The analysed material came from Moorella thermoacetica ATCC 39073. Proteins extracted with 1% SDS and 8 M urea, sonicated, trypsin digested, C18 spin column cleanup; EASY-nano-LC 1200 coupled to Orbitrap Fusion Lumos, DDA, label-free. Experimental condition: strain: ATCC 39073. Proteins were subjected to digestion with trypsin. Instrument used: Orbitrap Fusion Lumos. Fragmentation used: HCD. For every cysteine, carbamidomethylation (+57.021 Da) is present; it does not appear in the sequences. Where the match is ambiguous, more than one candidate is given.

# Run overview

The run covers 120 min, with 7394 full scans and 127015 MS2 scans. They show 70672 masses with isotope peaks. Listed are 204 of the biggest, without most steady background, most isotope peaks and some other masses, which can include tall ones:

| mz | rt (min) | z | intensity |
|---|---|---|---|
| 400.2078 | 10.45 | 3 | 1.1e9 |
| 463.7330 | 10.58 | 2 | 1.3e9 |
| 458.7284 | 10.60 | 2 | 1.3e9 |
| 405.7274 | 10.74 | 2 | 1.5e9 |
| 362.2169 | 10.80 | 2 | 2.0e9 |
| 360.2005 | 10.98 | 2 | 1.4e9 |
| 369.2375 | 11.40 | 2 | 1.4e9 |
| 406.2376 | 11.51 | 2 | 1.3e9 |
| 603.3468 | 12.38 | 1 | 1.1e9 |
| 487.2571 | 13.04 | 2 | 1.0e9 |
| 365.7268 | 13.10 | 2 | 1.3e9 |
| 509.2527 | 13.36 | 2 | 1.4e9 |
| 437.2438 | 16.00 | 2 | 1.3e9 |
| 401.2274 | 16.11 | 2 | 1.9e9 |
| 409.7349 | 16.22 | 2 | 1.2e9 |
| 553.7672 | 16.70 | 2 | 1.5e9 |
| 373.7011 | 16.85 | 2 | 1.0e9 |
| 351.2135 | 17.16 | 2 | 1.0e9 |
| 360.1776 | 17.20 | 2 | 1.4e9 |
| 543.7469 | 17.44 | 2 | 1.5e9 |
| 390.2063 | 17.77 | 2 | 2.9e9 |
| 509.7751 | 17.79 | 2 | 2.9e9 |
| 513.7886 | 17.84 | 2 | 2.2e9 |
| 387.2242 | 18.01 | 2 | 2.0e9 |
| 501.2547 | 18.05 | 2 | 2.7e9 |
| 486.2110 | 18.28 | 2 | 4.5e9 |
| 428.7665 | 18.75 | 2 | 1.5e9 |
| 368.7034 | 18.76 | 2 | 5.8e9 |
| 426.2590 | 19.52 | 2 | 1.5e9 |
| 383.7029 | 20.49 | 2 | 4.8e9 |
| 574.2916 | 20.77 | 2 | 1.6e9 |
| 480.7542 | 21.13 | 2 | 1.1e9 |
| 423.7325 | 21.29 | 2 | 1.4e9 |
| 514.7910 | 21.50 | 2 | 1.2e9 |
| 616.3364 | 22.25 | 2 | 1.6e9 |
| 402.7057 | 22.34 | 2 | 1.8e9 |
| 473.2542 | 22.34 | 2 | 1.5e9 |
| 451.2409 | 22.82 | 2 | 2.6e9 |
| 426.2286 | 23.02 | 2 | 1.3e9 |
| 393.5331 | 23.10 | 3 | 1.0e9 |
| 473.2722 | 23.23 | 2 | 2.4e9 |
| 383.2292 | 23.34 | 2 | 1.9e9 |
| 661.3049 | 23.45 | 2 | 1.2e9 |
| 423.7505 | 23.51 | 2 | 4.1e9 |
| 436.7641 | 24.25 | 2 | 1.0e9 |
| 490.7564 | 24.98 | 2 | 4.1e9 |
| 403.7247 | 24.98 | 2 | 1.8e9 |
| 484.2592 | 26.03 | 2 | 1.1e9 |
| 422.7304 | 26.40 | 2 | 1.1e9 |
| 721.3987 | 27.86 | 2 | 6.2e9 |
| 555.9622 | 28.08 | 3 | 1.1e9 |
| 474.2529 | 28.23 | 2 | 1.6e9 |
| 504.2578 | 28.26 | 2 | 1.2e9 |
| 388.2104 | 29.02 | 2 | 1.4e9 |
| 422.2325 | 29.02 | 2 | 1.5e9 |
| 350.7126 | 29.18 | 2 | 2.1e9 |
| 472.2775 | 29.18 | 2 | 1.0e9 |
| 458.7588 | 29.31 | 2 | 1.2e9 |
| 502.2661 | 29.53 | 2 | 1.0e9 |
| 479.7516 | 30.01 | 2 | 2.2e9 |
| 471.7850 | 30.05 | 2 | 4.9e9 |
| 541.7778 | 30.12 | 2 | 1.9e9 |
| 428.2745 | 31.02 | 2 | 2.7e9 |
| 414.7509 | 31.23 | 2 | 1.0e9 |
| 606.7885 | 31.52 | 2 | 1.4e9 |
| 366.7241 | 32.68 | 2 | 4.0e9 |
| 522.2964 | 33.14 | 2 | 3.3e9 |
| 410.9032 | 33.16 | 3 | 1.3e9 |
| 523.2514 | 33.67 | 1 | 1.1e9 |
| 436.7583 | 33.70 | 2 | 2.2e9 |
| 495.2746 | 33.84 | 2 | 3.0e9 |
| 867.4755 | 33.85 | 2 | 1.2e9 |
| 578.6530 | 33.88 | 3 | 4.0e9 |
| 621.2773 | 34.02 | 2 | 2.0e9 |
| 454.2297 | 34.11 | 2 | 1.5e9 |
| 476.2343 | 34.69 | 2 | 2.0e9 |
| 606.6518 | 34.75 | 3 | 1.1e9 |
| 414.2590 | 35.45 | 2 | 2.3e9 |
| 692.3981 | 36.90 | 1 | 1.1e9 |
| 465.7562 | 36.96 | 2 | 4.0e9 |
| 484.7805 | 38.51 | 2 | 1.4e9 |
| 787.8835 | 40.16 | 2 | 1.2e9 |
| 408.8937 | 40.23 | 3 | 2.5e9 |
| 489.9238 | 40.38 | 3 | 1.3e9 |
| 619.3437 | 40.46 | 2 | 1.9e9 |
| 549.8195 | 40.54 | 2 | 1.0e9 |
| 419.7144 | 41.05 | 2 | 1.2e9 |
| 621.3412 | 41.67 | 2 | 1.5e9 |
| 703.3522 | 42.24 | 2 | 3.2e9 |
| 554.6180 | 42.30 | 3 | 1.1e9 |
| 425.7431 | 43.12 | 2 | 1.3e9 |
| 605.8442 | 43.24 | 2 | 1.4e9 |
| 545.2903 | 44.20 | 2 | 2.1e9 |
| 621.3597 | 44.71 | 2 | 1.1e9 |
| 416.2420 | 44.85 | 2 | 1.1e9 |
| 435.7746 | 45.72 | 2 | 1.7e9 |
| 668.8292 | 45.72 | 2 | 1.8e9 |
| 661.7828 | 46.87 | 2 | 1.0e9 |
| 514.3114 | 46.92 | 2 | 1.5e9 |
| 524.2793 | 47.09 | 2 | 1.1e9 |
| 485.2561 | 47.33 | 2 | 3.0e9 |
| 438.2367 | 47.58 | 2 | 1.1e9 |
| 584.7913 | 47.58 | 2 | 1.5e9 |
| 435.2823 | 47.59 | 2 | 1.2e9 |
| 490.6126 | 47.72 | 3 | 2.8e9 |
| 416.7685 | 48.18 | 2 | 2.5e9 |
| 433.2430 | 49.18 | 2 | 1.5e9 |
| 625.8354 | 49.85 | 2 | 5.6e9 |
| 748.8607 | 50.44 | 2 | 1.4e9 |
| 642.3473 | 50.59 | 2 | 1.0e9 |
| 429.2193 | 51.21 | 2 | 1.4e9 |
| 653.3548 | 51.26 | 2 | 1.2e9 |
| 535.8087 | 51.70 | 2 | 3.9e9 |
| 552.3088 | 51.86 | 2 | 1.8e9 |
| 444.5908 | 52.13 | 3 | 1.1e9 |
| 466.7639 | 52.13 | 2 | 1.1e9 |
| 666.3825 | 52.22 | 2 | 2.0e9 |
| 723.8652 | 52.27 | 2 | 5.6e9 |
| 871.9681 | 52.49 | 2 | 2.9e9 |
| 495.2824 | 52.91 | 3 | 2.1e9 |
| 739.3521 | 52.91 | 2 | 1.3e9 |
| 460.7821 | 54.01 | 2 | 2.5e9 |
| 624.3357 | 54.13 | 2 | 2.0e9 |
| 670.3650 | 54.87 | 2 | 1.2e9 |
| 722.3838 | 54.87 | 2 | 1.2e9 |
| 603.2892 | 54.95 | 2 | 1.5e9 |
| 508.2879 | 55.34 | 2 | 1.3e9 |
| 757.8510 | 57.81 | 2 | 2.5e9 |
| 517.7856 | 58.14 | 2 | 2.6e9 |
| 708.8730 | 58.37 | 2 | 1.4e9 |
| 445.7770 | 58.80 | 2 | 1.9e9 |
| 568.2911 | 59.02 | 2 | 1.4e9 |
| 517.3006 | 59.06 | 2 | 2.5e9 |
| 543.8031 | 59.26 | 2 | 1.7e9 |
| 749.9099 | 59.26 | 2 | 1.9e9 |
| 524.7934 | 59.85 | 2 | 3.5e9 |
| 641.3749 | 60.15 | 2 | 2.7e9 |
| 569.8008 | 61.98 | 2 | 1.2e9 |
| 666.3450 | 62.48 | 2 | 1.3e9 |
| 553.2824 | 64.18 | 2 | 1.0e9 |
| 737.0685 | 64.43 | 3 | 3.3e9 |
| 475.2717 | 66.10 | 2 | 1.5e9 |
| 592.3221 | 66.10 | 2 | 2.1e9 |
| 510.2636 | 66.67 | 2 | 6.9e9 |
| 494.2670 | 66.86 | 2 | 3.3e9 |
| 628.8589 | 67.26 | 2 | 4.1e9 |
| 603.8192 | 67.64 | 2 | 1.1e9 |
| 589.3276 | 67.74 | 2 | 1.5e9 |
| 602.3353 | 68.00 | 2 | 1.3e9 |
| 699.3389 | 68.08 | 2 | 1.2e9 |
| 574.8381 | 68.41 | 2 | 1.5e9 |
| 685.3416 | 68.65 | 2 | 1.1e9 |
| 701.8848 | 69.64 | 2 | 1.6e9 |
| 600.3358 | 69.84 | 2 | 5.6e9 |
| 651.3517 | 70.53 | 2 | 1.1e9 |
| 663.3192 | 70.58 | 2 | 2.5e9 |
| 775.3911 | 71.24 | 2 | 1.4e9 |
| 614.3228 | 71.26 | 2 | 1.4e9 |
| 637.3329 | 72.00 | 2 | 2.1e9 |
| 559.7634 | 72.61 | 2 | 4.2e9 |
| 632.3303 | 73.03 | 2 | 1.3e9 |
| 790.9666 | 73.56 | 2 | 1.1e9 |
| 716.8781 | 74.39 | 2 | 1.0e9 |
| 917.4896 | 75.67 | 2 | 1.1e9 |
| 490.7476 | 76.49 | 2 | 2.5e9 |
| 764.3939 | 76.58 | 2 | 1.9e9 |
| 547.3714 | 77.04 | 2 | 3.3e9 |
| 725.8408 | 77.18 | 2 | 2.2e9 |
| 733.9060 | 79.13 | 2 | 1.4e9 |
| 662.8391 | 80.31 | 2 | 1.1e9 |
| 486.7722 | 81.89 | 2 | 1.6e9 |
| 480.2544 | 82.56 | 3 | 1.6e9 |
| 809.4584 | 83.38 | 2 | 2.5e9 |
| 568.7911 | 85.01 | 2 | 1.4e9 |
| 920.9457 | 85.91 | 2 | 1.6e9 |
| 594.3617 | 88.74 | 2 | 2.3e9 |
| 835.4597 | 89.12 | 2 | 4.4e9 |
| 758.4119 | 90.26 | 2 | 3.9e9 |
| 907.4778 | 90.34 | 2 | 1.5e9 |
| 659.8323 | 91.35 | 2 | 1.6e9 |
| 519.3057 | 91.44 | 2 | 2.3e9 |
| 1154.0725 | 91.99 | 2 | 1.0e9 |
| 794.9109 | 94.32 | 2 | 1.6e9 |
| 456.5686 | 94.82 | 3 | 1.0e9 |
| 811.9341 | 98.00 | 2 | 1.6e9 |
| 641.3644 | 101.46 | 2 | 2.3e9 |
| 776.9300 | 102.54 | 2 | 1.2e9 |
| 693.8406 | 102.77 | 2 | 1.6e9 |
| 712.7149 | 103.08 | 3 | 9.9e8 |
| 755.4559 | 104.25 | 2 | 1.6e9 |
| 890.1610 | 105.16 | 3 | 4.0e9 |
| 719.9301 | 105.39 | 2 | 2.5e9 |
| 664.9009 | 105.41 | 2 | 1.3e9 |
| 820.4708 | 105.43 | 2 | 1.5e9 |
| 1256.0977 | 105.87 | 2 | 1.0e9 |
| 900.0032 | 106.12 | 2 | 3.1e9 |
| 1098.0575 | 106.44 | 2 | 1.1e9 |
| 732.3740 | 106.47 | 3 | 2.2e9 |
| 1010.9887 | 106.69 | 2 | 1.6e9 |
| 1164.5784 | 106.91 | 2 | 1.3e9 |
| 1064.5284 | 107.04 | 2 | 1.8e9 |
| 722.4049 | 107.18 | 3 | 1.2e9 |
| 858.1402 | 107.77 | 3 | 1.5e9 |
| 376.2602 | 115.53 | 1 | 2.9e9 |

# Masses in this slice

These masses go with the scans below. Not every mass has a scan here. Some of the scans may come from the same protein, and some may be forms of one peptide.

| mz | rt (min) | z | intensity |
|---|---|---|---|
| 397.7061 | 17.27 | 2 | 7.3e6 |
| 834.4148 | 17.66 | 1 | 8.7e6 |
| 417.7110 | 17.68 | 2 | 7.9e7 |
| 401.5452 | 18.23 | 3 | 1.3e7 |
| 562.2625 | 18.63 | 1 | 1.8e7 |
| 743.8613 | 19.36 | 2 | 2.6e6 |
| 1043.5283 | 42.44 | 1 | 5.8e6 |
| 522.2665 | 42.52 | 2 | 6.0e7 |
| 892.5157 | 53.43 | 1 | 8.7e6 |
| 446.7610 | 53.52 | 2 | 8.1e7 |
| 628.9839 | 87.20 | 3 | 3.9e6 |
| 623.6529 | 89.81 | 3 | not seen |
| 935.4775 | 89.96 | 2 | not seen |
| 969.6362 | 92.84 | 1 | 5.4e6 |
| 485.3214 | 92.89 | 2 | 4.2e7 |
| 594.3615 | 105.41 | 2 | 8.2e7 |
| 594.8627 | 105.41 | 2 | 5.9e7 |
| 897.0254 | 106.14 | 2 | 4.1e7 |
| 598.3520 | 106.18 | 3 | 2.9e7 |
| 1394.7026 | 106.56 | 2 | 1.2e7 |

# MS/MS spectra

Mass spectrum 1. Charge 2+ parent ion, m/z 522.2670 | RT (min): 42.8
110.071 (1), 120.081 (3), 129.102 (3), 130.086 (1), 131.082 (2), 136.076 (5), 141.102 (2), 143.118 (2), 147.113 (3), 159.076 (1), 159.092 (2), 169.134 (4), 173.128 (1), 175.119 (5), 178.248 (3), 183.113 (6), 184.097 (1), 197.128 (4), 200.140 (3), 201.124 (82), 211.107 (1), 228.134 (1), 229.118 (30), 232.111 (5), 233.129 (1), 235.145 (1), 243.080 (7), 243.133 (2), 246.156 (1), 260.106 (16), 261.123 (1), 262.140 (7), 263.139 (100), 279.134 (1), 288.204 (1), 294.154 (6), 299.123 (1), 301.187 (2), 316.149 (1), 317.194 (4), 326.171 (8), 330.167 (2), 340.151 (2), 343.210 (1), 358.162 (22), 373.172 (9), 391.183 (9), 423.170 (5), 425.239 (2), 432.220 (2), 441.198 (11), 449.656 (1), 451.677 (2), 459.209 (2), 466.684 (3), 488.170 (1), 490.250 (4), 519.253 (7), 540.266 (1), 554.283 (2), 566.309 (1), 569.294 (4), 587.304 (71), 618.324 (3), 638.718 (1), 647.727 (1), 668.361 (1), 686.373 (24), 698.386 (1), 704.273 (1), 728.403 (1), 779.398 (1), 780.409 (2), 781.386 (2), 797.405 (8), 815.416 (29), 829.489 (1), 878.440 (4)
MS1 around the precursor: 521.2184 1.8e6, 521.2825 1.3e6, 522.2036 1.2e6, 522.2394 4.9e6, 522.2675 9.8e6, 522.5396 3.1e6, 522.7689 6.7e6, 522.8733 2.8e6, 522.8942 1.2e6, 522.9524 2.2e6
Annotation: 147.113 -> y1, 262.140 -> y2, 391.183 -> y3, 490.250 -> y4, 587.304 -> y5, 294.154 -> y5^2, 686.373 -> y6, 815.416 -> y7, 229.118 -> b2, 358.162 -> b3, 554.283 -> b5, 129.102 -> y1-H2O, 130.086 -> y1-NH3, 373.172 -> y3-H2O, 569.294 -> y5-H2O, 668.361 -> y6-H2O, 797.405 -> y7-H2O, 211.107 -> b2-H2O, 340.151 -> b3-H2O, 201.124 -> a2, 330.167 -> a3, 169.134 -> internal VP-CO, 197.128 -> internal VP, 243.133 -> internal LE, 326.171 -> internal EVP, 425.239 -> internal EVPV, 441.198 -> internal PVED
Best hit: DLEVPVEDK (very strong, 99%)
Source protein: Hypoxanthine phosphoribosyltransferase (Moth_2106, Q2RGP1)

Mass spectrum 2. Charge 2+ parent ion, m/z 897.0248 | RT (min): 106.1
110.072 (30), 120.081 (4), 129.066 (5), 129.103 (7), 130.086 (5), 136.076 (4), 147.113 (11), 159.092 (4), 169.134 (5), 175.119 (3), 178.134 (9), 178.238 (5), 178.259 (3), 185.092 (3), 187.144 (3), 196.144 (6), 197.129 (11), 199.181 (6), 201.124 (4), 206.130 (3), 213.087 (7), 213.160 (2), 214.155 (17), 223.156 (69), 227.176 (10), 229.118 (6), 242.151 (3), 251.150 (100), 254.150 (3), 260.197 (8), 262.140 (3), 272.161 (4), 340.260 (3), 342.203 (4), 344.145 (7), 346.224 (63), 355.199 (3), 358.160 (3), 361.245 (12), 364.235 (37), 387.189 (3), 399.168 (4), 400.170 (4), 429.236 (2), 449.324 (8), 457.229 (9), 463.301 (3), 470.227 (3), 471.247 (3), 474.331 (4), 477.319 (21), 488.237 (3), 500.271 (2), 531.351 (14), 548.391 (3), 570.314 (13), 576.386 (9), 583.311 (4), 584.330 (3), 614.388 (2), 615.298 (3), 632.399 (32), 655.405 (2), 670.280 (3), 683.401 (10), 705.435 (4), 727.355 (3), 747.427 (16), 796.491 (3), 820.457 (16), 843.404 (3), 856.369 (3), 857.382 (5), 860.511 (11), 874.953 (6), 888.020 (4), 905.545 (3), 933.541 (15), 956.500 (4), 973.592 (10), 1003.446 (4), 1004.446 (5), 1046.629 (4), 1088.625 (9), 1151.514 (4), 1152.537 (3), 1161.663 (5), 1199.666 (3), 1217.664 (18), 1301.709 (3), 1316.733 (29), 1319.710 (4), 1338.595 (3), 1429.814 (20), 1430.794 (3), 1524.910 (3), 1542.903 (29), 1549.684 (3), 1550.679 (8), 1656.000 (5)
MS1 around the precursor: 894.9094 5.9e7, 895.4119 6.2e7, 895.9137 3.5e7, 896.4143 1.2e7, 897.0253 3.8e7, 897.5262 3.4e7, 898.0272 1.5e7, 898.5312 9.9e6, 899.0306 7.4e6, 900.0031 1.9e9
Annotation: 147.113 -> y1, 260.197 -> y2, 361.245 -> y3, 474.331 -> y4, 531.351 -> y5, 632.399 -> y6, 747.427 -> y7, 860.511 -> y8, 973.592 -> y9, 1088.625 -> y10, 1217.664 -> y11, 1316.733 -> y12, 1429.814 -> y13, 1542.903 -> y14, 1656.000 -> y15, 251.150 -> b2, 364.235 -> b3, 477.319 -> b4, 576.386 -> b5, 705.435 -> b6, 820.457 -> b7, 933.541 -> b8, 1046.629 -> b9, 1161.663 -> b10, 129.103 -> y1-H2O, 130.086 -> y1-NH3, 614.388 -> y6-H2O, 346.224 -> b3-H2O, 1301.709 -> b12-H2O, 223.156 -> a2, 449.324 -> a4, 548.391 -> a5, 905.545 -> a8, 888.020 -> precursor-H2O^2, 199.181 -> internal LL-CO, 201.124 -> internal VE-CO, 213.160 -> internal IV, 227.176 -> internal LL, 229.118 -> internal VE, 254.150 -> internal TGL-H2O, 272.161 -> internal TGL, 340.260 -> internal LLI, 342.203 -> internal IVE, 344.145 -> internal VED, 358.160 -> internal EDI, 387.189 -> internal IDTG, 457.229 -> internal IVED, 471.247 -> internal EDII, 110.072 -> immonium H
Best hit: HLLIVEDIIDTGLTLK (very strong, 99%)
Source protein: Hypoxanthine phosphoribosyltransferase (Moth_2106, Q2RGP1)

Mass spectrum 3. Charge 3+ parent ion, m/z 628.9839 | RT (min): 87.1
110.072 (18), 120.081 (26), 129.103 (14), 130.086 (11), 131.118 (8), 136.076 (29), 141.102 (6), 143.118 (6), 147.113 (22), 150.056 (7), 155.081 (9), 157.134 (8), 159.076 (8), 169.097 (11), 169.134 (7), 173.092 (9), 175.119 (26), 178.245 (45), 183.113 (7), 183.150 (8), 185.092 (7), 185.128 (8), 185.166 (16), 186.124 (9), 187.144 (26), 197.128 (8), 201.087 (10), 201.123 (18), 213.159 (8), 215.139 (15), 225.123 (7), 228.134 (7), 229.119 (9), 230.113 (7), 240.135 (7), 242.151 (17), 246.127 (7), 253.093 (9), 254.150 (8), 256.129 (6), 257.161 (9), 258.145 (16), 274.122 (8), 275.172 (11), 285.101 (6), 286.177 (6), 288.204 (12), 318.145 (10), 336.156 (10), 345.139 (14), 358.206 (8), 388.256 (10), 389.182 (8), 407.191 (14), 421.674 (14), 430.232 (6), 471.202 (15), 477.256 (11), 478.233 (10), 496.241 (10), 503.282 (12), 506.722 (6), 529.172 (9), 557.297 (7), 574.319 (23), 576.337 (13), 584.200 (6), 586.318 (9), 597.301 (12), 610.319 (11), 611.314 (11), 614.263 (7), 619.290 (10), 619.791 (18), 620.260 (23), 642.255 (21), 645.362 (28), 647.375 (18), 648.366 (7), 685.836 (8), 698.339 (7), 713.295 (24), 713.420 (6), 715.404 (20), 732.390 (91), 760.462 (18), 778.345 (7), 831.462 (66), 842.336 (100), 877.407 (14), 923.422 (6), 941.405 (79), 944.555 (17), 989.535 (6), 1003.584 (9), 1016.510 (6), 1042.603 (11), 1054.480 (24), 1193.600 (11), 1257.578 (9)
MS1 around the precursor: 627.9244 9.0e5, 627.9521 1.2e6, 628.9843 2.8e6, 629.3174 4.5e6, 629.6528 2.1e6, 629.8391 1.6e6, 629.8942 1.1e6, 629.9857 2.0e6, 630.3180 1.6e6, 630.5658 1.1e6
Annotation: 147.113 -> y1, 275.172 -> y2, 388.256 -> y3, 503.282 -> y4, 574.319 -> y5, 645.362 -> y6, 732.390 -> y7, 831.462 -> y8, 285.101 -> b2, 529.172 -> b4, 642.255 -> b5, 713.295 -> b6, 842.336 -> b7, 421.674 -> b7^2, 941.405 -> b8, 471.202 -> b8^2, 1054.480 -> b9, 129.103 -> y1-H2O, 130.086 -> y1-NH3, 257.161 -> y2-H2O, 258.145 -> y2-NH3, 557.297 -> y5-NH3, 877.407 -> b8-CH4SO, 614.263 -> a5, 157.134 -> internal IA-CO, 159.076 -> internal SA, 173.092 -> internal AE-CO, 185.128 -> internal IA, 185.166 -> internal VL-CO, 201.087 -> internal AE, 201.123 -> internal DI-CO, 213.159 -> internal VL, 229.119 -> internal DI, 230.113 -> internal SAA, 242.151 -> internal IQ, 345.139 -> internal SAAD, 110.072 -> immonium H
Best hit: M[+15.9949]HEDIAEVLVSAADIQK (very strong, 99%)
Source protein: Hypoxanthine phosphoribosyltransferase (Moth_2106, Q2RGP1)

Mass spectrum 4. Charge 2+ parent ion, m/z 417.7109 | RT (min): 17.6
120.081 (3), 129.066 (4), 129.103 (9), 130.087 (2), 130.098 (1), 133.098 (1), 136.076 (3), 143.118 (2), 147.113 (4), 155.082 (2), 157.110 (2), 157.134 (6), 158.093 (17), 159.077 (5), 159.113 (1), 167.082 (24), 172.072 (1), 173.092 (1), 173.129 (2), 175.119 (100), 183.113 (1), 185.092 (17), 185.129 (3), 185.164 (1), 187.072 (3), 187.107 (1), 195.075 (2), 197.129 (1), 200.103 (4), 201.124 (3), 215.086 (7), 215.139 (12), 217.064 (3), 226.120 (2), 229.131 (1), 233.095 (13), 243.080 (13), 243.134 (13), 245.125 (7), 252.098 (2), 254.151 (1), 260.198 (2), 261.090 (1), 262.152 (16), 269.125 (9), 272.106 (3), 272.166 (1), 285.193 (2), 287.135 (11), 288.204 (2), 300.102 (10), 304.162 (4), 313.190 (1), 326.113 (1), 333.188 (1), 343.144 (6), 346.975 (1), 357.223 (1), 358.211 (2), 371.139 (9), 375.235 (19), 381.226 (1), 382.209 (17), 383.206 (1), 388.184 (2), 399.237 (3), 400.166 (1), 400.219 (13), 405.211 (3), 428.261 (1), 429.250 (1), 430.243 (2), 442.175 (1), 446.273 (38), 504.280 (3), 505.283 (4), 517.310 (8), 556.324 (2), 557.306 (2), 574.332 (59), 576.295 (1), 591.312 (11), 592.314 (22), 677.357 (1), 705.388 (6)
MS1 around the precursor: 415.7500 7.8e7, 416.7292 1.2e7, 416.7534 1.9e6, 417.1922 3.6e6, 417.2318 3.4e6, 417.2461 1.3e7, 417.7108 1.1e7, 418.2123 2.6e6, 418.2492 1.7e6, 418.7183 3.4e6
Annotation: 175.119 -> y1, 262.152 -> y2, 375.235 -> y3, 446.273 -> y4, 517.310 -> y5, 574.332 -> y6, 261.090 -> b2, 157.110 -> y1-H2O, 158.093 -> y1-NH3, 245.125 -> y2-NH3, 357.223 -> y3-H2O, 358.211 -> y3-NH3, 428.261 -> y4-H2O, 429.250 -> y4-NH3, 556.324 -> y6-H2O, 557.306 -> y6-NH3, 243.080 -> b2-H2O, 300.102 -> b3-H2O, 371.139 -> b4-H2O, 442.175 -> b5-H2O, 233.095 -> a2, 129.066 -> internal GA, 157.134 -> internal AI-CO, 173.129 -> internal IS-CO, 183.113 -> internal IS-H2O, 185.129 -> internal AI, 200.103 -> internal GAA, 201.124 -> internal IS, 313.190 -> internal GAAI
Best hit: EMGAAISR (very strong, 99%)
Source protein: Hypoxanthine phosphoribosyltransferase (Moth_2106, Q2RGP1)

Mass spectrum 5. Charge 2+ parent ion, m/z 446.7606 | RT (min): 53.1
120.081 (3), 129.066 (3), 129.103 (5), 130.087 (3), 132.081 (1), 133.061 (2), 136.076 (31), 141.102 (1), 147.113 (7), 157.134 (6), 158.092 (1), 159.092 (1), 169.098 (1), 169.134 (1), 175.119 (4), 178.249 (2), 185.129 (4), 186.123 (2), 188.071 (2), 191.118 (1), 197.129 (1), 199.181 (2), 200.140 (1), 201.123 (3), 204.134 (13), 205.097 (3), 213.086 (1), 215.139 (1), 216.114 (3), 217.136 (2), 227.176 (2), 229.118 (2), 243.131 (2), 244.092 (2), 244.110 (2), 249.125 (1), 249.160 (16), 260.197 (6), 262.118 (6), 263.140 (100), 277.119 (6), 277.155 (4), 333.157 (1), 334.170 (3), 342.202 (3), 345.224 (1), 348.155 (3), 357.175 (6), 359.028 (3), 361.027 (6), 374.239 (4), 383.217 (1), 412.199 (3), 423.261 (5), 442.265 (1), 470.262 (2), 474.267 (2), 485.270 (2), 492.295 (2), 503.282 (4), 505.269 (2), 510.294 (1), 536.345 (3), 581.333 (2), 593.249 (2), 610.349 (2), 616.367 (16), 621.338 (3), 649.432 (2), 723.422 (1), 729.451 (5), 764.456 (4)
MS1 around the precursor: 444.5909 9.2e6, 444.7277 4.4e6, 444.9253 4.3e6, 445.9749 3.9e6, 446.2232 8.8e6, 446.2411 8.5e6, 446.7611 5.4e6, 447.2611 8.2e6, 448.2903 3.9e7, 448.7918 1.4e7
Annotation: 147.113 -> y1, 260.197 -> y2, 374.239 -> y3, 503.282 -> y4, 616.367 -> y5, 729.451 -> y6, 277.155 -> b2, 129.103 -> y1-H2O, 130.087 -> y1-NH3, 485.270 -> y4-H2O, 249.160 -> a2, 357.175 -> internal LEN, 470.262 -> internal LLEN, 136.076 -> immonium Y
Best hit: YLLENLK (very strong, 99%)
Source protein: Hypoxanthine phosphoribosyltransferase (Moth_2106, Q2RGP1)

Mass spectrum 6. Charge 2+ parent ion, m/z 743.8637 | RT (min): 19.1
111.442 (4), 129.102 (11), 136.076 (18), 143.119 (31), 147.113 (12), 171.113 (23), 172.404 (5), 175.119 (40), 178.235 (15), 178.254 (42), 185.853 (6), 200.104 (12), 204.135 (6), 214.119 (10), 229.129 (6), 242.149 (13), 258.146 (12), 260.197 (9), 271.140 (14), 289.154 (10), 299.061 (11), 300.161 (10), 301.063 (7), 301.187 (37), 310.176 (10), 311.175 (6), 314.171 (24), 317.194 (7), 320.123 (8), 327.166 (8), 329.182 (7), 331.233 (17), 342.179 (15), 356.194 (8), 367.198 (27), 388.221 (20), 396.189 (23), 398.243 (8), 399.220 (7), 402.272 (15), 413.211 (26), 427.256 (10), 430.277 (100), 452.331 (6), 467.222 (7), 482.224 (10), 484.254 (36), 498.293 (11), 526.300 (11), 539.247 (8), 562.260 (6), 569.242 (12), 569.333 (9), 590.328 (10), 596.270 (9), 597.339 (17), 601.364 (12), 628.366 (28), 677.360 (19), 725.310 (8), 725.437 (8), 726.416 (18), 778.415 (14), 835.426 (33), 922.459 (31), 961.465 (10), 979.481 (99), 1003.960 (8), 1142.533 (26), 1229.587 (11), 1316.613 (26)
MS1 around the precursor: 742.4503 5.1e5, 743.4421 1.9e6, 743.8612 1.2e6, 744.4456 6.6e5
Annotation: 175.119 -> y1, 590.328 -> y6, 677.360 -> y7, 778.415 -> y8, 835.426 -> y9, 922.459 -> y10, 979.481 -> y11, 1142.533 -> y12, 1229.587 -> y13, 1316.613 -> y14, 171.113 -> b2, 258.146 -> b3, 961.465 -> y11-H2O, 327.166 -> b4-H2O, 143.119 -> a2, 136.076 -> immonium Y
Best hit: AVSSYGSGTSTSGAVR (very strong, 99%)
Source protein: Hypoxanthine phosphoribosyltransferase (Moth_2106, Q2RGP1)

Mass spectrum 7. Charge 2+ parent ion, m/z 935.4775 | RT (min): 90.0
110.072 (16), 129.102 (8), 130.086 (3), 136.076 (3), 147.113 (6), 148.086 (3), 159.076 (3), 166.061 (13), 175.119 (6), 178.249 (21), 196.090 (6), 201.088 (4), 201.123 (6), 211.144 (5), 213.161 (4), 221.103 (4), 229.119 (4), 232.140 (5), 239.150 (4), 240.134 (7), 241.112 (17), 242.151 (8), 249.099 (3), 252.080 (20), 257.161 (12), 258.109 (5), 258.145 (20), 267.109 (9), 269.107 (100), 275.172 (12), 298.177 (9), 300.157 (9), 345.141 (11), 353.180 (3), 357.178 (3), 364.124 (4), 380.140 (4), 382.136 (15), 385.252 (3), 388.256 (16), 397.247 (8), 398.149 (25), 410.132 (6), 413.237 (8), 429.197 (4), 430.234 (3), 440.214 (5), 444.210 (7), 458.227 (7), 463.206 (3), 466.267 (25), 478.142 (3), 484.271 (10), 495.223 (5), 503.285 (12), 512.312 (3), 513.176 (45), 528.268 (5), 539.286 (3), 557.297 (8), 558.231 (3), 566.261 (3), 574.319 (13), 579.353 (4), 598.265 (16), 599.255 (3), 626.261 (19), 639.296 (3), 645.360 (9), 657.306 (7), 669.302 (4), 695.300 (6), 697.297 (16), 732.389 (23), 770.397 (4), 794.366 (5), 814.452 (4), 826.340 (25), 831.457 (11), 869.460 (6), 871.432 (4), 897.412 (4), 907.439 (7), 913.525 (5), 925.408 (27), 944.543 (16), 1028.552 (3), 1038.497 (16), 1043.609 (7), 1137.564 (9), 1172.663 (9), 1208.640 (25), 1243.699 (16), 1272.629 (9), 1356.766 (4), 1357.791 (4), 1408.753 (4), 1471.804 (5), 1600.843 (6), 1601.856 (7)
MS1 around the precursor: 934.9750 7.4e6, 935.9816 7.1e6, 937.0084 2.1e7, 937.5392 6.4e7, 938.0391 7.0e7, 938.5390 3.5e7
Annotation: 147.113 -> y1, 275.172 -> y2, 388.256 -> y3, 503.285 -> y4, 574.319 -> y5, 645.360 -> y6, 732.389 -> y7, 831.457 -> y8, 944.543 -> y9, 1043.609 -> y10, 1172.663 -> y11, 1243.699 -> y12, 1356.766 -> y13, 1471.804 -> y14, 1600.843 -> y15, 869.460 -> y16^2, 269.107 -> b2, 398.149 -> b3, 513.176 -> b4, 626.261 -> b5, 697.297 -> b6, 826.340 -> b7, 925.408 -> b8, 463.206 -> b8^2, 1038.497 -> b9, 1137.564 -> b10, 129.102 -> y1-H2O, 130.086 -> y1-NH3, 257.161 -> y2-H2O, 258.145 -> y2-NH3, 557.297 -> y5-NH3, 380.140 -> b3-H2O, 241.112 -> a2, 598.265 -> a5, 669.302 -> a6, 897.412 -> a8, 159.076 -> internal SA, 201.088 -> internal AE, 201.123 -> internal DI-CO, 213.161 -> internal VL, 229.119 -> internal DI, 242.151 -> internal IQ, 249.099 -> internal HE-H2O, 258.109 -> internal AAD, 267.109 -> internal HE, 300.157 -> internal DIA, 345.141 -> internal SAAD, 357.178 -> internal DIQ, 364.124 -> internal HED-H2O, 382.136 -> internal HED, 413.237 -> internal IAEV, 429.197 -> internal EDIA, 495.223 -> internal HEDI, 110.072 -> immonium H, 1601.856 -> y15 isotope
Best hit: MHEDIAEVLVSAADIQK at M+1 (very strong, 99%)
Source protein: Hypoxanthine phosphoribosyltransferase (Moth_2106, Q2RGP1)

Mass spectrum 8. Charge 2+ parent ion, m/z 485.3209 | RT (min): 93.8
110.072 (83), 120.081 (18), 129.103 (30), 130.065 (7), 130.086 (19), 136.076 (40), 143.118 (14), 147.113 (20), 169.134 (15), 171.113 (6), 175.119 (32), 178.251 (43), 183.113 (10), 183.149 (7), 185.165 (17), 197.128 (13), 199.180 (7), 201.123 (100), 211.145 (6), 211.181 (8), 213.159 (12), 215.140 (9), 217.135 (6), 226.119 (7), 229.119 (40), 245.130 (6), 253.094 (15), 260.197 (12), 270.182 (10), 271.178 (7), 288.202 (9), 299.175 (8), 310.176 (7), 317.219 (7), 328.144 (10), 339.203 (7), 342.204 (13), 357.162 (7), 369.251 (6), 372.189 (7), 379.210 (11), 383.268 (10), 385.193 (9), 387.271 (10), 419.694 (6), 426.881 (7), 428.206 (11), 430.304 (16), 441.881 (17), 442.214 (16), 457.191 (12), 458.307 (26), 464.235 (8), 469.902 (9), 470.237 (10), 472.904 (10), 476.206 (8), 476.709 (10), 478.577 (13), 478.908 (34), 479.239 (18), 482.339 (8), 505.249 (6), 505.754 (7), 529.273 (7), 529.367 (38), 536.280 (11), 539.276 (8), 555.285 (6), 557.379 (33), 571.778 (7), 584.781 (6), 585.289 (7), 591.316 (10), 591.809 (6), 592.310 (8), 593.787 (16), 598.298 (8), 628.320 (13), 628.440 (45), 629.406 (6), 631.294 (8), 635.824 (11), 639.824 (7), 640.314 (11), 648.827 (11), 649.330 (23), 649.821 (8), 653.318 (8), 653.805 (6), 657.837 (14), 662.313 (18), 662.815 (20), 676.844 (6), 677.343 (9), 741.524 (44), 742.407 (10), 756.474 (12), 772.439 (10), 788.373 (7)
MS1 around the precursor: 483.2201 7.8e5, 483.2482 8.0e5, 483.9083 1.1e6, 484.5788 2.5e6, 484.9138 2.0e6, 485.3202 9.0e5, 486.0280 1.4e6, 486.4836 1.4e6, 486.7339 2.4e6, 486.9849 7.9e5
Annotation: 147.113 -> y1, 260.197 -> y2, 430.304 -> y4, 529.367 -> y5, 628.440 -> y6, 741.524 -> y7, 229.119 -> b2, 342.204 -> b3, 129.103 -> y1-H2O, 130.086 -> y1-NH3, 201.123 -> a2, 270.182 -> internal VGI, 369.251 -> internal LVVG, 383.268 -> internal VGIL
Best hit: DLLVVGILK (very strong, 99%)
Source protein: Hypoxanthine phosphoribosyltransferase (Moth_2106, Q2RGP1)

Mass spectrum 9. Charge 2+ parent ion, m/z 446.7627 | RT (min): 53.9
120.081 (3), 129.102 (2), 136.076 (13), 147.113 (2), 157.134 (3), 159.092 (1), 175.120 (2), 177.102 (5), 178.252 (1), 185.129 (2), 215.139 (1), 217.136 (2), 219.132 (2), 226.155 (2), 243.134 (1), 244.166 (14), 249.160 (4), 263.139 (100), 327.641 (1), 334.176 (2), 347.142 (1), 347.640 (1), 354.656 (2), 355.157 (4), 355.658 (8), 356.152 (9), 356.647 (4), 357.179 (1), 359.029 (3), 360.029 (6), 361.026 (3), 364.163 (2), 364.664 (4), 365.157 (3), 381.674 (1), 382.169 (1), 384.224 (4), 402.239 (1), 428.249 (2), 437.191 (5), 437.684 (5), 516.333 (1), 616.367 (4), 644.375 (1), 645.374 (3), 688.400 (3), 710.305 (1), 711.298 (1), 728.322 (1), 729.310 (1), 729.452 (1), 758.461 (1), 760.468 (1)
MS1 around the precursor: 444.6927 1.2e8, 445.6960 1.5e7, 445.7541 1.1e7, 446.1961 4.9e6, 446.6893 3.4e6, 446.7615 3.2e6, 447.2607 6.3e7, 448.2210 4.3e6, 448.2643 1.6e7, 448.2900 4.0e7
The same precursor as scan 5. Recurring here: scan 5's y1, y5 and y6.
Annotation: 147.113 -> y1, 616.367 -> y5, 729.452 -> y6, 129.102 -> y1-H2O, 249.160 -> a2, 136.076 -> immonium Y
Best hit: YLLENLK (strong, 90%)
Source protein: Hypoxanthine phosphoribosyltransferase (Moth_2106, Q2RGP1)

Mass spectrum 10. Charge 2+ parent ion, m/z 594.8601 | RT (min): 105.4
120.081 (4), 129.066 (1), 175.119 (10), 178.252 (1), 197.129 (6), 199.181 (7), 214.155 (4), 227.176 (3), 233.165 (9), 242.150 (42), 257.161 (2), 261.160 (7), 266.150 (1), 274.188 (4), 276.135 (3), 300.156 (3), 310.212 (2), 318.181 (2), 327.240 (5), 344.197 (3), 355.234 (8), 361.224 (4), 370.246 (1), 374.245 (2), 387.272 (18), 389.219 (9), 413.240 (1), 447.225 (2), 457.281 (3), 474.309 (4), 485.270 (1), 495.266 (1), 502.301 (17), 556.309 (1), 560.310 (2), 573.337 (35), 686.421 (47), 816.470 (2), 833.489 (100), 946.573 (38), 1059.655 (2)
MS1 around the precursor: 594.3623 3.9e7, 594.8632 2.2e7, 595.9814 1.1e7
Annotation: 175.119 -> y1, 274.188 -> y2, 387.272 -> y3, 573.337 -> y5, 833.489 -> y7, 946.573 -> y8, 1059.655 -> y9, 129.066 -> b2, 242.150 -> b3, 355.234 -> b4, 502.301 -> b5, 686.421 -> b7, 257.161 -> y2-NH3, 370.246 -> y3-NH3, 485.270 -> y4-NH3, 556.309 -> y5-NH3, 816.470 -> y7-NH3, 214.155 -> a3, 327.240 -> a4, 474.309 -> a5, 199.181 -> internal II-CO, 227.176 -> internal II, 233.165 -> internal IF-CO, 261.160 -> internal IF, 300.156 -> internal LAD, 374.245 -> internal IIF, 413.240 -> internal LADL, 447.225 -> internal FLAD, 120.081 -> immonium F
Best hit: GAIIFLADLVR at M+1 (very strong, 99%)
Source protein: Hypoxanthine phosphoribosyltransferase (Moth_2106, Q2RGP1)

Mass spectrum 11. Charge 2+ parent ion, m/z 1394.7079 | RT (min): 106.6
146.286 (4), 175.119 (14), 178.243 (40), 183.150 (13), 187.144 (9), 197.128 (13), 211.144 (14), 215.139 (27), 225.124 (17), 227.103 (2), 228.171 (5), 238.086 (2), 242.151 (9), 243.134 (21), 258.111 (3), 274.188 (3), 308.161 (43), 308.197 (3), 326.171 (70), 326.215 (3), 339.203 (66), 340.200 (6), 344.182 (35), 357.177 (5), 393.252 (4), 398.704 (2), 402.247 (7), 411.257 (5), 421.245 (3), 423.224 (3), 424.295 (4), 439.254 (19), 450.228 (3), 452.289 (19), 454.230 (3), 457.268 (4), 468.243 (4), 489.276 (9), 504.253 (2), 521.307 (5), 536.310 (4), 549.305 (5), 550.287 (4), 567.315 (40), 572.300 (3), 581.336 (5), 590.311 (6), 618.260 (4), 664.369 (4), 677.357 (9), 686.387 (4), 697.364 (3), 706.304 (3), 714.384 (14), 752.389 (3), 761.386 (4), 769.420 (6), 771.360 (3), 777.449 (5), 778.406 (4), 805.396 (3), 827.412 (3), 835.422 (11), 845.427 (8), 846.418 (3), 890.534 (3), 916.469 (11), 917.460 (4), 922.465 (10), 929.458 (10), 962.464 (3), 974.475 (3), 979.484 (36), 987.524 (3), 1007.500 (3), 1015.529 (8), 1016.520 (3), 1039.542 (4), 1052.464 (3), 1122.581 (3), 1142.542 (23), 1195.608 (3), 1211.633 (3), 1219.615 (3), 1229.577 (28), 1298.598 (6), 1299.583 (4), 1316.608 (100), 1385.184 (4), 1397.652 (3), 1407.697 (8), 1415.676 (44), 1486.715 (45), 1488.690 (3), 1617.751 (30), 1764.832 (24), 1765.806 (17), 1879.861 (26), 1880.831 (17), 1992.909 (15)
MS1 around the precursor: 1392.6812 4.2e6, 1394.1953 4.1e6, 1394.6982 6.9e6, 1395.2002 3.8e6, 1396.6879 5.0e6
Annotation: 175.119 -> y1, 274.188 -> y2, 402.247 -> y4, 489.276 -> y5, 677.357 -> y7, 778.406 -> y8, 835.422 -> y9, 922.465 -> y10, 979.484 -> y11, 1142.542 -> y12, 1229.577 -> y13, 1316.608 -> y14, 1415.676 -> y15, 1486.715 -> y16, 1617.751 -> y17, 1764.832 -> y18, 1879.861 -> y19, 243.134 -> b2, 344.182 -> b3, 457.268 -> b4, 761.386 -> y8-NH3, 962.464 -> y11-NH3, 1298.598 -> y14-H2O, 1299.583 -> y14-NH3, 1397.652 -> y15-H2O, 225.124 -> b2-H2O, 326.171 -> b3-H2O, 439.254 -> b4-H2O, 536.310 -> b5-H2O, 777.449 -> b7-H2O, 890.534 -> b8-H2O, 215.139 -> a2, 1385.184 -> precursor-H2O^2, 183.150 -> internal IP-CO, 211.144 -> internal IP, 242.151 -> internal LQ, 339.203 -> internal PLQ, 357.177 -> internal QLD, 452.289 -> internal IPLQ, 567.315 -> internal PLQLD, 714.384 -> internal PLQLDF
Best hit: EITIPLQLDFMAVSSYGSGTSTSGAVR at M+1 (very strong, 99%)
Source protein: Hypoxanthine phosphoribosyltransferase (Moth_2106, Q2RGP1)

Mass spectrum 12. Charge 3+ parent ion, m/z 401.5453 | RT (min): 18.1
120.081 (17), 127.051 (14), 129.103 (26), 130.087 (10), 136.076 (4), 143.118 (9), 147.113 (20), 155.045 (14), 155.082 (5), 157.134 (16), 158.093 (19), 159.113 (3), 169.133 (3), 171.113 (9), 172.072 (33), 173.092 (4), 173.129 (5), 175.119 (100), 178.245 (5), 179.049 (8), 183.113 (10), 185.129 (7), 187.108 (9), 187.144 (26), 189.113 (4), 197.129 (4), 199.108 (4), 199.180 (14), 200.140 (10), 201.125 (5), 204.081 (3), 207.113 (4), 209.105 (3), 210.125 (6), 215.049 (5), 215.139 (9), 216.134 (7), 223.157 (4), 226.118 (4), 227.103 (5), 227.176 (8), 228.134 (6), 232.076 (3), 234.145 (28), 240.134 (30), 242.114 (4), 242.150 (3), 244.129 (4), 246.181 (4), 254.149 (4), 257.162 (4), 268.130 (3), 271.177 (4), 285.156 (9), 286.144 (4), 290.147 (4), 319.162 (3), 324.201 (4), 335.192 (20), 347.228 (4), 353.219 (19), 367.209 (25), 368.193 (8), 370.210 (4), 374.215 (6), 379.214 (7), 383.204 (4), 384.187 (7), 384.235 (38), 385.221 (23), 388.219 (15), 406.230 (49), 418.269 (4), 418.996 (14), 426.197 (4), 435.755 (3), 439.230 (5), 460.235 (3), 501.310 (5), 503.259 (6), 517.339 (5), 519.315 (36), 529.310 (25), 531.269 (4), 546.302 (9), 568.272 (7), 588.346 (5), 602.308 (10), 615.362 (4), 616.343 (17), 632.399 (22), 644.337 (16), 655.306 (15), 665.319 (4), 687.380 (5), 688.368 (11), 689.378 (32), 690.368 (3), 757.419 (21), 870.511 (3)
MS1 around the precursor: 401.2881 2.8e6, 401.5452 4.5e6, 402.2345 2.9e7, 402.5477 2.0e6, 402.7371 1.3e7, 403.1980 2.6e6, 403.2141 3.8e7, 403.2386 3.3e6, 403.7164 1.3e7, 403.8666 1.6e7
Annotation: 175.119 -> y1, 529.310 -> y4, 644.337 -> y5, 757.419 -> y6, 379.214 -> y6^2, 870.511 -> y7, 435.755 -> y7^2, 232.076 -> b2, 158.093 -> y1-NH3, 383.204 -> y3-H2O, 384.187 -> y3-NH3, 370.210 -> y6-H2O^2, 204.081 -> a2
Best hit: ACTILDKPER (very strong, 99%)
Source protein: Hypoxanthine phosphoribosyltransferase (Moth_2106, Q2RGP1)

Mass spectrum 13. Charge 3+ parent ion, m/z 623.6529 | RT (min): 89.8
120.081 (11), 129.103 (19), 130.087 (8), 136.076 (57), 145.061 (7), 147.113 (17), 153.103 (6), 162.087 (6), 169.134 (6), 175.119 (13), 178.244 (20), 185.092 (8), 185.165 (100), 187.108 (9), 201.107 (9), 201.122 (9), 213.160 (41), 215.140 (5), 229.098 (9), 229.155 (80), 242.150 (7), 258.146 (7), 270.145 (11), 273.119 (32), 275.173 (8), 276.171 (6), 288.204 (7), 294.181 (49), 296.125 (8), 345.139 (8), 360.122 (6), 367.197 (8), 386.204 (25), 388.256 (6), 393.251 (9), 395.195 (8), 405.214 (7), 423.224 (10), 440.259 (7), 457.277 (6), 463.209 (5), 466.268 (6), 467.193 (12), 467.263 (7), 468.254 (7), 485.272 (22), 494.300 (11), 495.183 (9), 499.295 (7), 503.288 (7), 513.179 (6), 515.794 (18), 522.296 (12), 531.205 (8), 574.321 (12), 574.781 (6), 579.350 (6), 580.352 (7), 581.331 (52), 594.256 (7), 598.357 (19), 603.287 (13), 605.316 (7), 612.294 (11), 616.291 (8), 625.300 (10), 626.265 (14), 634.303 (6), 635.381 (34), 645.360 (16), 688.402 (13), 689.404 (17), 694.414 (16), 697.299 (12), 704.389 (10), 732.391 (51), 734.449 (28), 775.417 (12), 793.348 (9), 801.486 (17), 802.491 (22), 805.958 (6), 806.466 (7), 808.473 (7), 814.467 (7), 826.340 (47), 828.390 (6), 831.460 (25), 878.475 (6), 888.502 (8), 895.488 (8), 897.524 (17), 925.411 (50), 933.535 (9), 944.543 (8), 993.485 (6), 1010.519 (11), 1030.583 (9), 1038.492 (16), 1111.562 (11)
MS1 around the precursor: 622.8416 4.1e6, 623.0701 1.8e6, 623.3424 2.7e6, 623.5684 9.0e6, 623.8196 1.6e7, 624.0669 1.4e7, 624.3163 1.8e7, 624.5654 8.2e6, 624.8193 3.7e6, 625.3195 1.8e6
Relative to scan 3, the neutral mass is about 15.99 Da lighter. Shared peaks include scan 3's y1, y2, y3, y4, y5, y6, y7 and y8. Moved by the same mass: scan 3's b4 to 513.179, b5 to 626.265, b6 to 697.299, b7 to 826.340, b8 to 925.411.
Annotation: 147.113 -> y1, 275.173 -> y2, 388.256 -> y3, 503.288 -> y4, 574.321 -> y5, 645.360 -> y6, 732.391 -> y7, 831.460 -> y8, 944.543 -> y9, 513.179 -> b4, 626.265 -> b5, 697.299 -> b6, 826.340 -> b7, 925.411 -> b8, 463.209 -> b8^2, 1038.492 -> b9, 129.103 -> y1-H2O, 130.087 -> y1-NH3, 258.146 -> y2-NH3, 485.272 -> y4-H2O, 345.139 -> internal SAAD
Best hit: MHEDIAEVLVSAADIQK (very strong, 99%)
Source protein: Hypoxanthine phosphoribosyltransferase (Moth_2106, Q2RGP1)
Probably mixed in: EGYYVLVEFK, 2+, precursor 623.82. Ions: 294.181 -> y2, 423.224 -> y3, 522.296 -> y4, 635.381 -> y5, 734.449 -> y6

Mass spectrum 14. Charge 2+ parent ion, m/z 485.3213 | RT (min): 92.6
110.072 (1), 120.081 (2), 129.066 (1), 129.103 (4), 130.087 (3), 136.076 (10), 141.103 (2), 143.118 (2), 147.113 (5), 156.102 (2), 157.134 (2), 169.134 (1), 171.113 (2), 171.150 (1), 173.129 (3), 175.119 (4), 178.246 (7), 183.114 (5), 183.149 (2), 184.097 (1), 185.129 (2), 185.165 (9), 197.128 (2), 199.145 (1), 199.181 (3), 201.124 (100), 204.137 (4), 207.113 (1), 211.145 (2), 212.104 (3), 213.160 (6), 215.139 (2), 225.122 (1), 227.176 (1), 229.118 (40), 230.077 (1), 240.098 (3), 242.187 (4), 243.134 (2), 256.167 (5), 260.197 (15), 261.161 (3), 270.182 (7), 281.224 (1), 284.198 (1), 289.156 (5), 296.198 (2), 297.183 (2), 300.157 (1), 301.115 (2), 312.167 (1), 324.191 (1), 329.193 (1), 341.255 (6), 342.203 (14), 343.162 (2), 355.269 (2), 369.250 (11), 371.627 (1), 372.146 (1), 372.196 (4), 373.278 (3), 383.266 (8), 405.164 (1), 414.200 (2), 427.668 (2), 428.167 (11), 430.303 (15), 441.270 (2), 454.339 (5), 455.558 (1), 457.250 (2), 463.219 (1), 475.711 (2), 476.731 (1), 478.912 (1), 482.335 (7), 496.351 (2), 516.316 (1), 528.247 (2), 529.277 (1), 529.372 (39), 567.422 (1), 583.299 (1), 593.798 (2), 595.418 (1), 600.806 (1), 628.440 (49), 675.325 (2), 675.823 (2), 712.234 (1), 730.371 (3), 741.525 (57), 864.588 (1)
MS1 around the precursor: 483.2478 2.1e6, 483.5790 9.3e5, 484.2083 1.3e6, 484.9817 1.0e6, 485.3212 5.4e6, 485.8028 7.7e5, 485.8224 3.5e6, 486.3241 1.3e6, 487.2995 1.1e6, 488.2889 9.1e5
The same precursor as scan 8. The peaks in common include that scan's b2, b3, y1, y2, y4, y5, y6 and y7.
Annotation: 147.113 -> y1, 260.197 -> y2, 373.278 -> y3, 430.303 -> y4, 529.372 -> y5, 628.440 -> y6, 741.525 -> y7, 229.118 -> b2, 342.203 -> b3, 441.270 -> b4, 129.103 -> y1-H2O, 130.087 -> y1-NH3, 242.187 -> y2-H2O, 355.269 -> y3-H2O, 324.191 -> b3-H2O, 201.124 -> a2, 143.118 -> internal GI-CO, 171.113 -> internal GI, 171.150 -> internal VV-CO, 185.165 -> internal LV-CO, 199.145 -> internal VV, 199.181 -> internal LL-CO, 213.160 -> internal LV, 227.176 -> internal LL, 256.167 -> internal VVG, 270.182 -> internal VGI, 284.198 -> internal GIL, 369.250 -> internal LVVG, 383.266 -> internal VGIL
Best hit: DLLVVGILK (very strong, 99%)
Source protein: Hypoxanthine phosphoribosyltransferase (Moth_2106, Q2RGP1)

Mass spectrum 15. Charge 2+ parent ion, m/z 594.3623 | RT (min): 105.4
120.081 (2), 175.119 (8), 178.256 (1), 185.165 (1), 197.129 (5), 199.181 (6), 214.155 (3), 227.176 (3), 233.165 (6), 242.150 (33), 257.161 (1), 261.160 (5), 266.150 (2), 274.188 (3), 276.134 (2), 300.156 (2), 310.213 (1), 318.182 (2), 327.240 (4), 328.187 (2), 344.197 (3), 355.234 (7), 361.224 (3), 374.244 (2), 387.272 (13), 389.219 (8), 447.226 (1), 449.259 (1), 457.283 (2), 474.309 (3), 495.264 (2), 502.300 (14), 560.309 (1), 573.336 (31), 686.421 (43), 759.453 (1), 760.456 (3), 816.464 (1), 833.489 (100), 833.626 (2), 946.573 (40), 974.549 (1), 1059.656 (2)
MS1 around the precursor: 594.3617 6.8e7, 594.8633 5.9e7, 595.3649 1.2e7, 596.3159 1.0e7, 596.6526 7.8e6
Annotation: 175.119 -> y1, 274.188 -> y2, 387.272 -> y3, 573.336 -> y5, 833.489 -> y7, 946.573 -> y8, 1059.656 -> y9, 242.150 -> b3, 355.234 -> b4, 502.300 -> b5, 686.421 -> b7, 257.161 -> y2-NH3, 816.464 -> y7-NH3, 214.155 -> a3, 327.240 -> a4, 474.309 -> a5, 199.181 -> internal II-CO, 227.176 -> internal II, 233.165 -> internal IF-CO, 261.160 -> internal IF, 300.156 -> internal LAD, 328.187 -> internal DLV, 374.244 -> internal IIF, 447.226 -> internal FLAD, 120.081 -> immonium F
Best hit: GAIIFLADLVR (very strong, 99%)
Source protein: Hypoxanthine phosphoribosyltransferase (Moth_2106, Q2RGP1)

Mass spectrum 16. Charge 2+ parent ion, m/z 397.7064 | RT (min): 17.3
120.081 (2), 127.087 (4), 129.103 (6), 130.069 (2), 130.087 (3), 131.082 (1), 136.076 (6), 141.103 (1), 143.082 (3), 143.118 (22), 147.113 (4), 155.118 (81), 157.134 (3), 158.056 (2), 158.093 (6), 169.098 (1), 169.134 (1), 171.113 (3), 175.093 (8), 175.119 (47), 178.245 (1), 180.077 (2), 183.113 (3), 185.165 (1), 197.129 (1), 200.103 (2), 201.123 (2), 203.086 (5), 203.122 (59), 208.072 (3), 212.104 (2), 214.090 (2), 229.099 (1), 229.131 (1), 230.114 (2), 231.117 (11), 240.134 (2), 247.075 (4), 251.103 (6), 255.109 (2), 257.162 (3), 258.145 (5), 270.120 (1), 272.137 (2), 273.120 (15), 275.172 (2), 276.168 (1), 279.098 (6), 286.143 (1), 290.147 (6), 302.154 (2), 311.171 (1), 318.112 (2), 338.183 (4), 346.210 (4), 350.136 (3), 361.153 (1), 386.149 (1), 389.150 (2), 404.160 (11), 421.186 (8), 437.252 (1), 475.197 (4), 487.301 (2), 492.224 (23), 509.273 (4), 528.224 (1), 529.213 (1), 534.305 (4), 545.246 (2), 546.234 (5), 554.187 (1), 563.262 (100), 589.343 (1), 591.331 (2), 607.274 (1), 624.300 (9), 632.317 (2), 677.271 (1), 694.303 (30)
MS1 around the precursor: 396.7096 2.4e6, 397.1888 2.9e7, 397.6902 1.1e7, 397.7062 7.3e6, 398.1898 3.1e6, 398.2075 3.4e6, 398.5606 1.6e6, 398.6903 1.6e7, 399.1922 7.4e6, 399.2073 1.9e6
Annotation: 147.113 -> y1, 275.172 -> y2, 346.210 -> y3, 509.273 -> y4, 624.300 -> y5, 171.113 -> b2, 286.143 -> b3, 129.103 -> y1-H2O, 130.087 -> y1-NH3, 257.162 -> y2-H2O, 607.274 -> y5-NH3, 143.118 -> a2, 258.145 -> a3, 136.076 -> immonium Y
Best hit: GLDYAQK (moderate, 65%)
Source protein: Hypoxanthine phosphoribosyltransferase (Moth_2106, Q2RGP1), if the peptide is right

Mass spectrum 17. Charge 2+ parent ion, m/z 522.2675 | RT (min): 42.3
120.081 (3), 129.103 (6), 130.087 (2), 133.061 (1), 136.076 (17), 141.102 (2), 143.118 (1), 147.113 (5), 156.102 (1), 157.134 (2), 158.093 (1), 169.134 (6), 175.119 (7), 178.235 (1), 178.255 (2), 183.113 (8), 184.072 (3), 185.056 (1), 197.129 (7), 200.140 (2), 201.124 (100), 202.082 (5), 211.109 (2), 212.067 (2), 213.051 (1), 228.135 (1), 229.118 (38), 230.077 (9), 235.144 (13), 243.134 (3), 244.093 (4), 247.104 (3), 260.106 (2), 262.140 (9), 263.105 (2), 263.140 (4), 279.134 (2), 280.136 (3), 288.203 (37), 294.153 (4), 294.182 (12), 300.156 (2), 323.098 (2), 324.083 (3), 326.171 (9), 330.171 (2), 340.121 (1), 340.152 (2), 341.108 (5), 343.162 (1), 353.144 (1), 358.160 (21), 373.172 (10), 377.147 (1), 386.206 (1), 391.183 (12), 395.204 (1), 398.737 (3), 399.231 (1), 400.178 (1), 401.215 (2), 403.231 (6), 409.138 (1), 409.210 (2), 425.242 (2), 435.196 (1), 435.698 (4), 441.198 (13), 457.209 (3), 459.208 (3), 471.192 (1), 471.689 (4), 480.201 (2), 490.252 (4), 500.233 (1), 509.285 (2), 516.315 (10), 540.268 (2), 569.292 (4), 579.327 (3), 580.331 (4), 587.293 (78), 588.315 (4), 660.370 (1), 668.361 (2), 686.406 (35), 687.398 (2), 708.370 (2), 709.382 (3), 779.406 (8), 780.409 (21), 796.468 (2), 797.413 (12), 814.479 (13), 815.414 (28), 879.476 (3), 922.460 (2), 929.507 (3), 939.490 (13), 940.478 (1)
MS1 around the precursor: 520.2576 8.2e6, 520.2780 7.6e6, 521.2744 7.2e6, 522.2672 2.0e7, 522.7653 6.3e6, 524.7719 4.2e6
The same precursor as scan 1. The peaks in common include that scan's b2, b3, y1, y2, y3, y4, y5^2 and y7.
Annotation: 147.113 -> y1, 262.140 -> y2, 391.183 -> y3, 490.252 -> y4, 294.153 -> y5^2, 815.414 -> y7, 229.118 -> b2, 358.160 -> b3, 129.103 -> y1-H2O, 130.087 -> y1-NH3, 373.172 -> y3-H2O, 569.292 -> y5-H2O, 668.361 -> y6-H2O, 211.109 -> b2-H2O, 340.152 -> b3-H2O, 201.124 -> a2, 169.134 -> internal VP-CO, 197.129 -> internal VP, 243.134 -> internal LE, 326.171 -> internal EVP, 425.242 -> internal EVPV, 441.198 -> internal PVED
Best hit: DLEVPVEDK (very strong, 99%)
Source protein: Hypoxanthine phosphoribosyltransferase (Moth_2106, Q2RGP1)
Probably mixed in: NDQVALDLR, 2+, precursor 522.28. Ions: 175.119 -> y1, 230.077 -> b2, 288.203 -> y2, 403.231 -> y3, 516.315 -> y4, 814.479 -> y7, 929.507 -> y8

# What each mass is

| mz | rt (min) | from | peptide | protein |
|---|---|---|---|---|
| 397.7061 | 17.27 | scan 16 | GLDYAQK (uncertain) | Hypoxanthine phosphoribosyltransferase (Q2RGP1), if the peptide is right |
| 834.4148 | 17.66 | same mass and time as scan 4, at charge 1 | EMGAAISR | Hypoxanthine phosphoribosyltransferase (Q2RGP1) |
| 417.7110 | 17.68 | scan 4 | EMGAAISR | Hypoxanthine phosphoribosyltransferase (Q2RGP1) |
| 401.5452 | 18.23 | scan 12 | ACTILDKPER | Hypoxanthine phosphoribosyltransferase (Q2RGP1) |
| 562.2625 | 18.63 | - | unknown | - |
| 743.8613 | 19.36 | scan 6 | AVSSYGSGTSTSGAVR | Hypoxanthine phosphoribosyltransferase (Q2RGP1) |
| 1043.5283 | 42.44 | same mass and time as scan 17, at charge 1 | DLEVPVEDK | Hypoxanthine phosphoribosyltransferase (Q2RGP1) |
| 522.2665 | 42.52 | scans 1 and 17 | DLEVPVEDK | Hypoxanthine phosphoribosyltransferase (Q2RGP1) |
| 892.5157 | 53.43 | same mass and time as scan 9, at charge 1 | YLLENLK | Hypoxanthine phosphoribosyltransferase (Q2RGP1) |
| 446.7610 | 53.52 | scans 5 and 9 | YLLENLK | Hypoxanthine phosphoribosyltransferase (Q2RGP1) |
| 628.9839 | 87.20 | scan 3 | M[+15.9949]HEDIAEVLVSAADIQK | Hypoxanthine phosphoribosyltransferase (Q2RGP1) |
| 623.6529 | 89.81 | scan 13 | MHEDIAEVLVSAADIQK | Hypoxanthine phosphoribosyltransferase (Q2RGP1) |
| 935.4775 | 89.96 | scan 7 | MHEDIAEVLVSAADIQK at M+1 | Hypoxanthine phosphoribosyltransferase (Q2RGP1) |
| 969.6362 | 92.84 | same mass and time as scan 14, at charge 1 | DLLVVGILK | Hypoxanthine phosphoribosyltransferase (Q2RGP1) |
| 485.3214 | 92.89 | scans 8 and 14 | DLLVVGILK | Hypoxanthine phosphoribosyltransferase (Q2RGP1) |
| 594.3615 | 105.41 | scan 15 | GAIIFLADLVR | Hypoxanthine phosphoribosyltransferase (Q2RGP1) |
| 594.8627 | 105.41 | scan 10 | GAIIFLADLVR at M+1 | Hypoxanthine phosphoribosyltransferase (Q2RGP1) |
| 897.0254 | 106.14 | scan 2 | HLLIVEDIIDTGLTLK | Hypoxanthine phosphoribosyltransferase (Q2RGP1) |
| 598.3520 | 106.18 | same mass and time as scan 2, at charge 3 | HLLIVEDIIDTGLTLK | Hypoxanthine phosphoribosyltransferase (Q2RGP1) |
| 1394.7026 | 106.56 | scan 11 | EITIPLQLDFMAVSSYGSGTSTSGAVR at M+1 | Hypoxanthine phosphoribosyltransferase (Q2RGP1) |

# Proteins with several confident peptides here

- Scans 1, 2, 3, 4, 5, 6, 7, 8, 9, 10, 11, 12, 13, 14, 15 and 17: 10 peptides of Hypoxanthine phosphoribosyltransferase (Moth_2106, Q2RGP1). These scans cover residues 1-17, 21-28, 34-80, 84-115 and 124-133 of its 181 residues. Scan 16 may belong here too.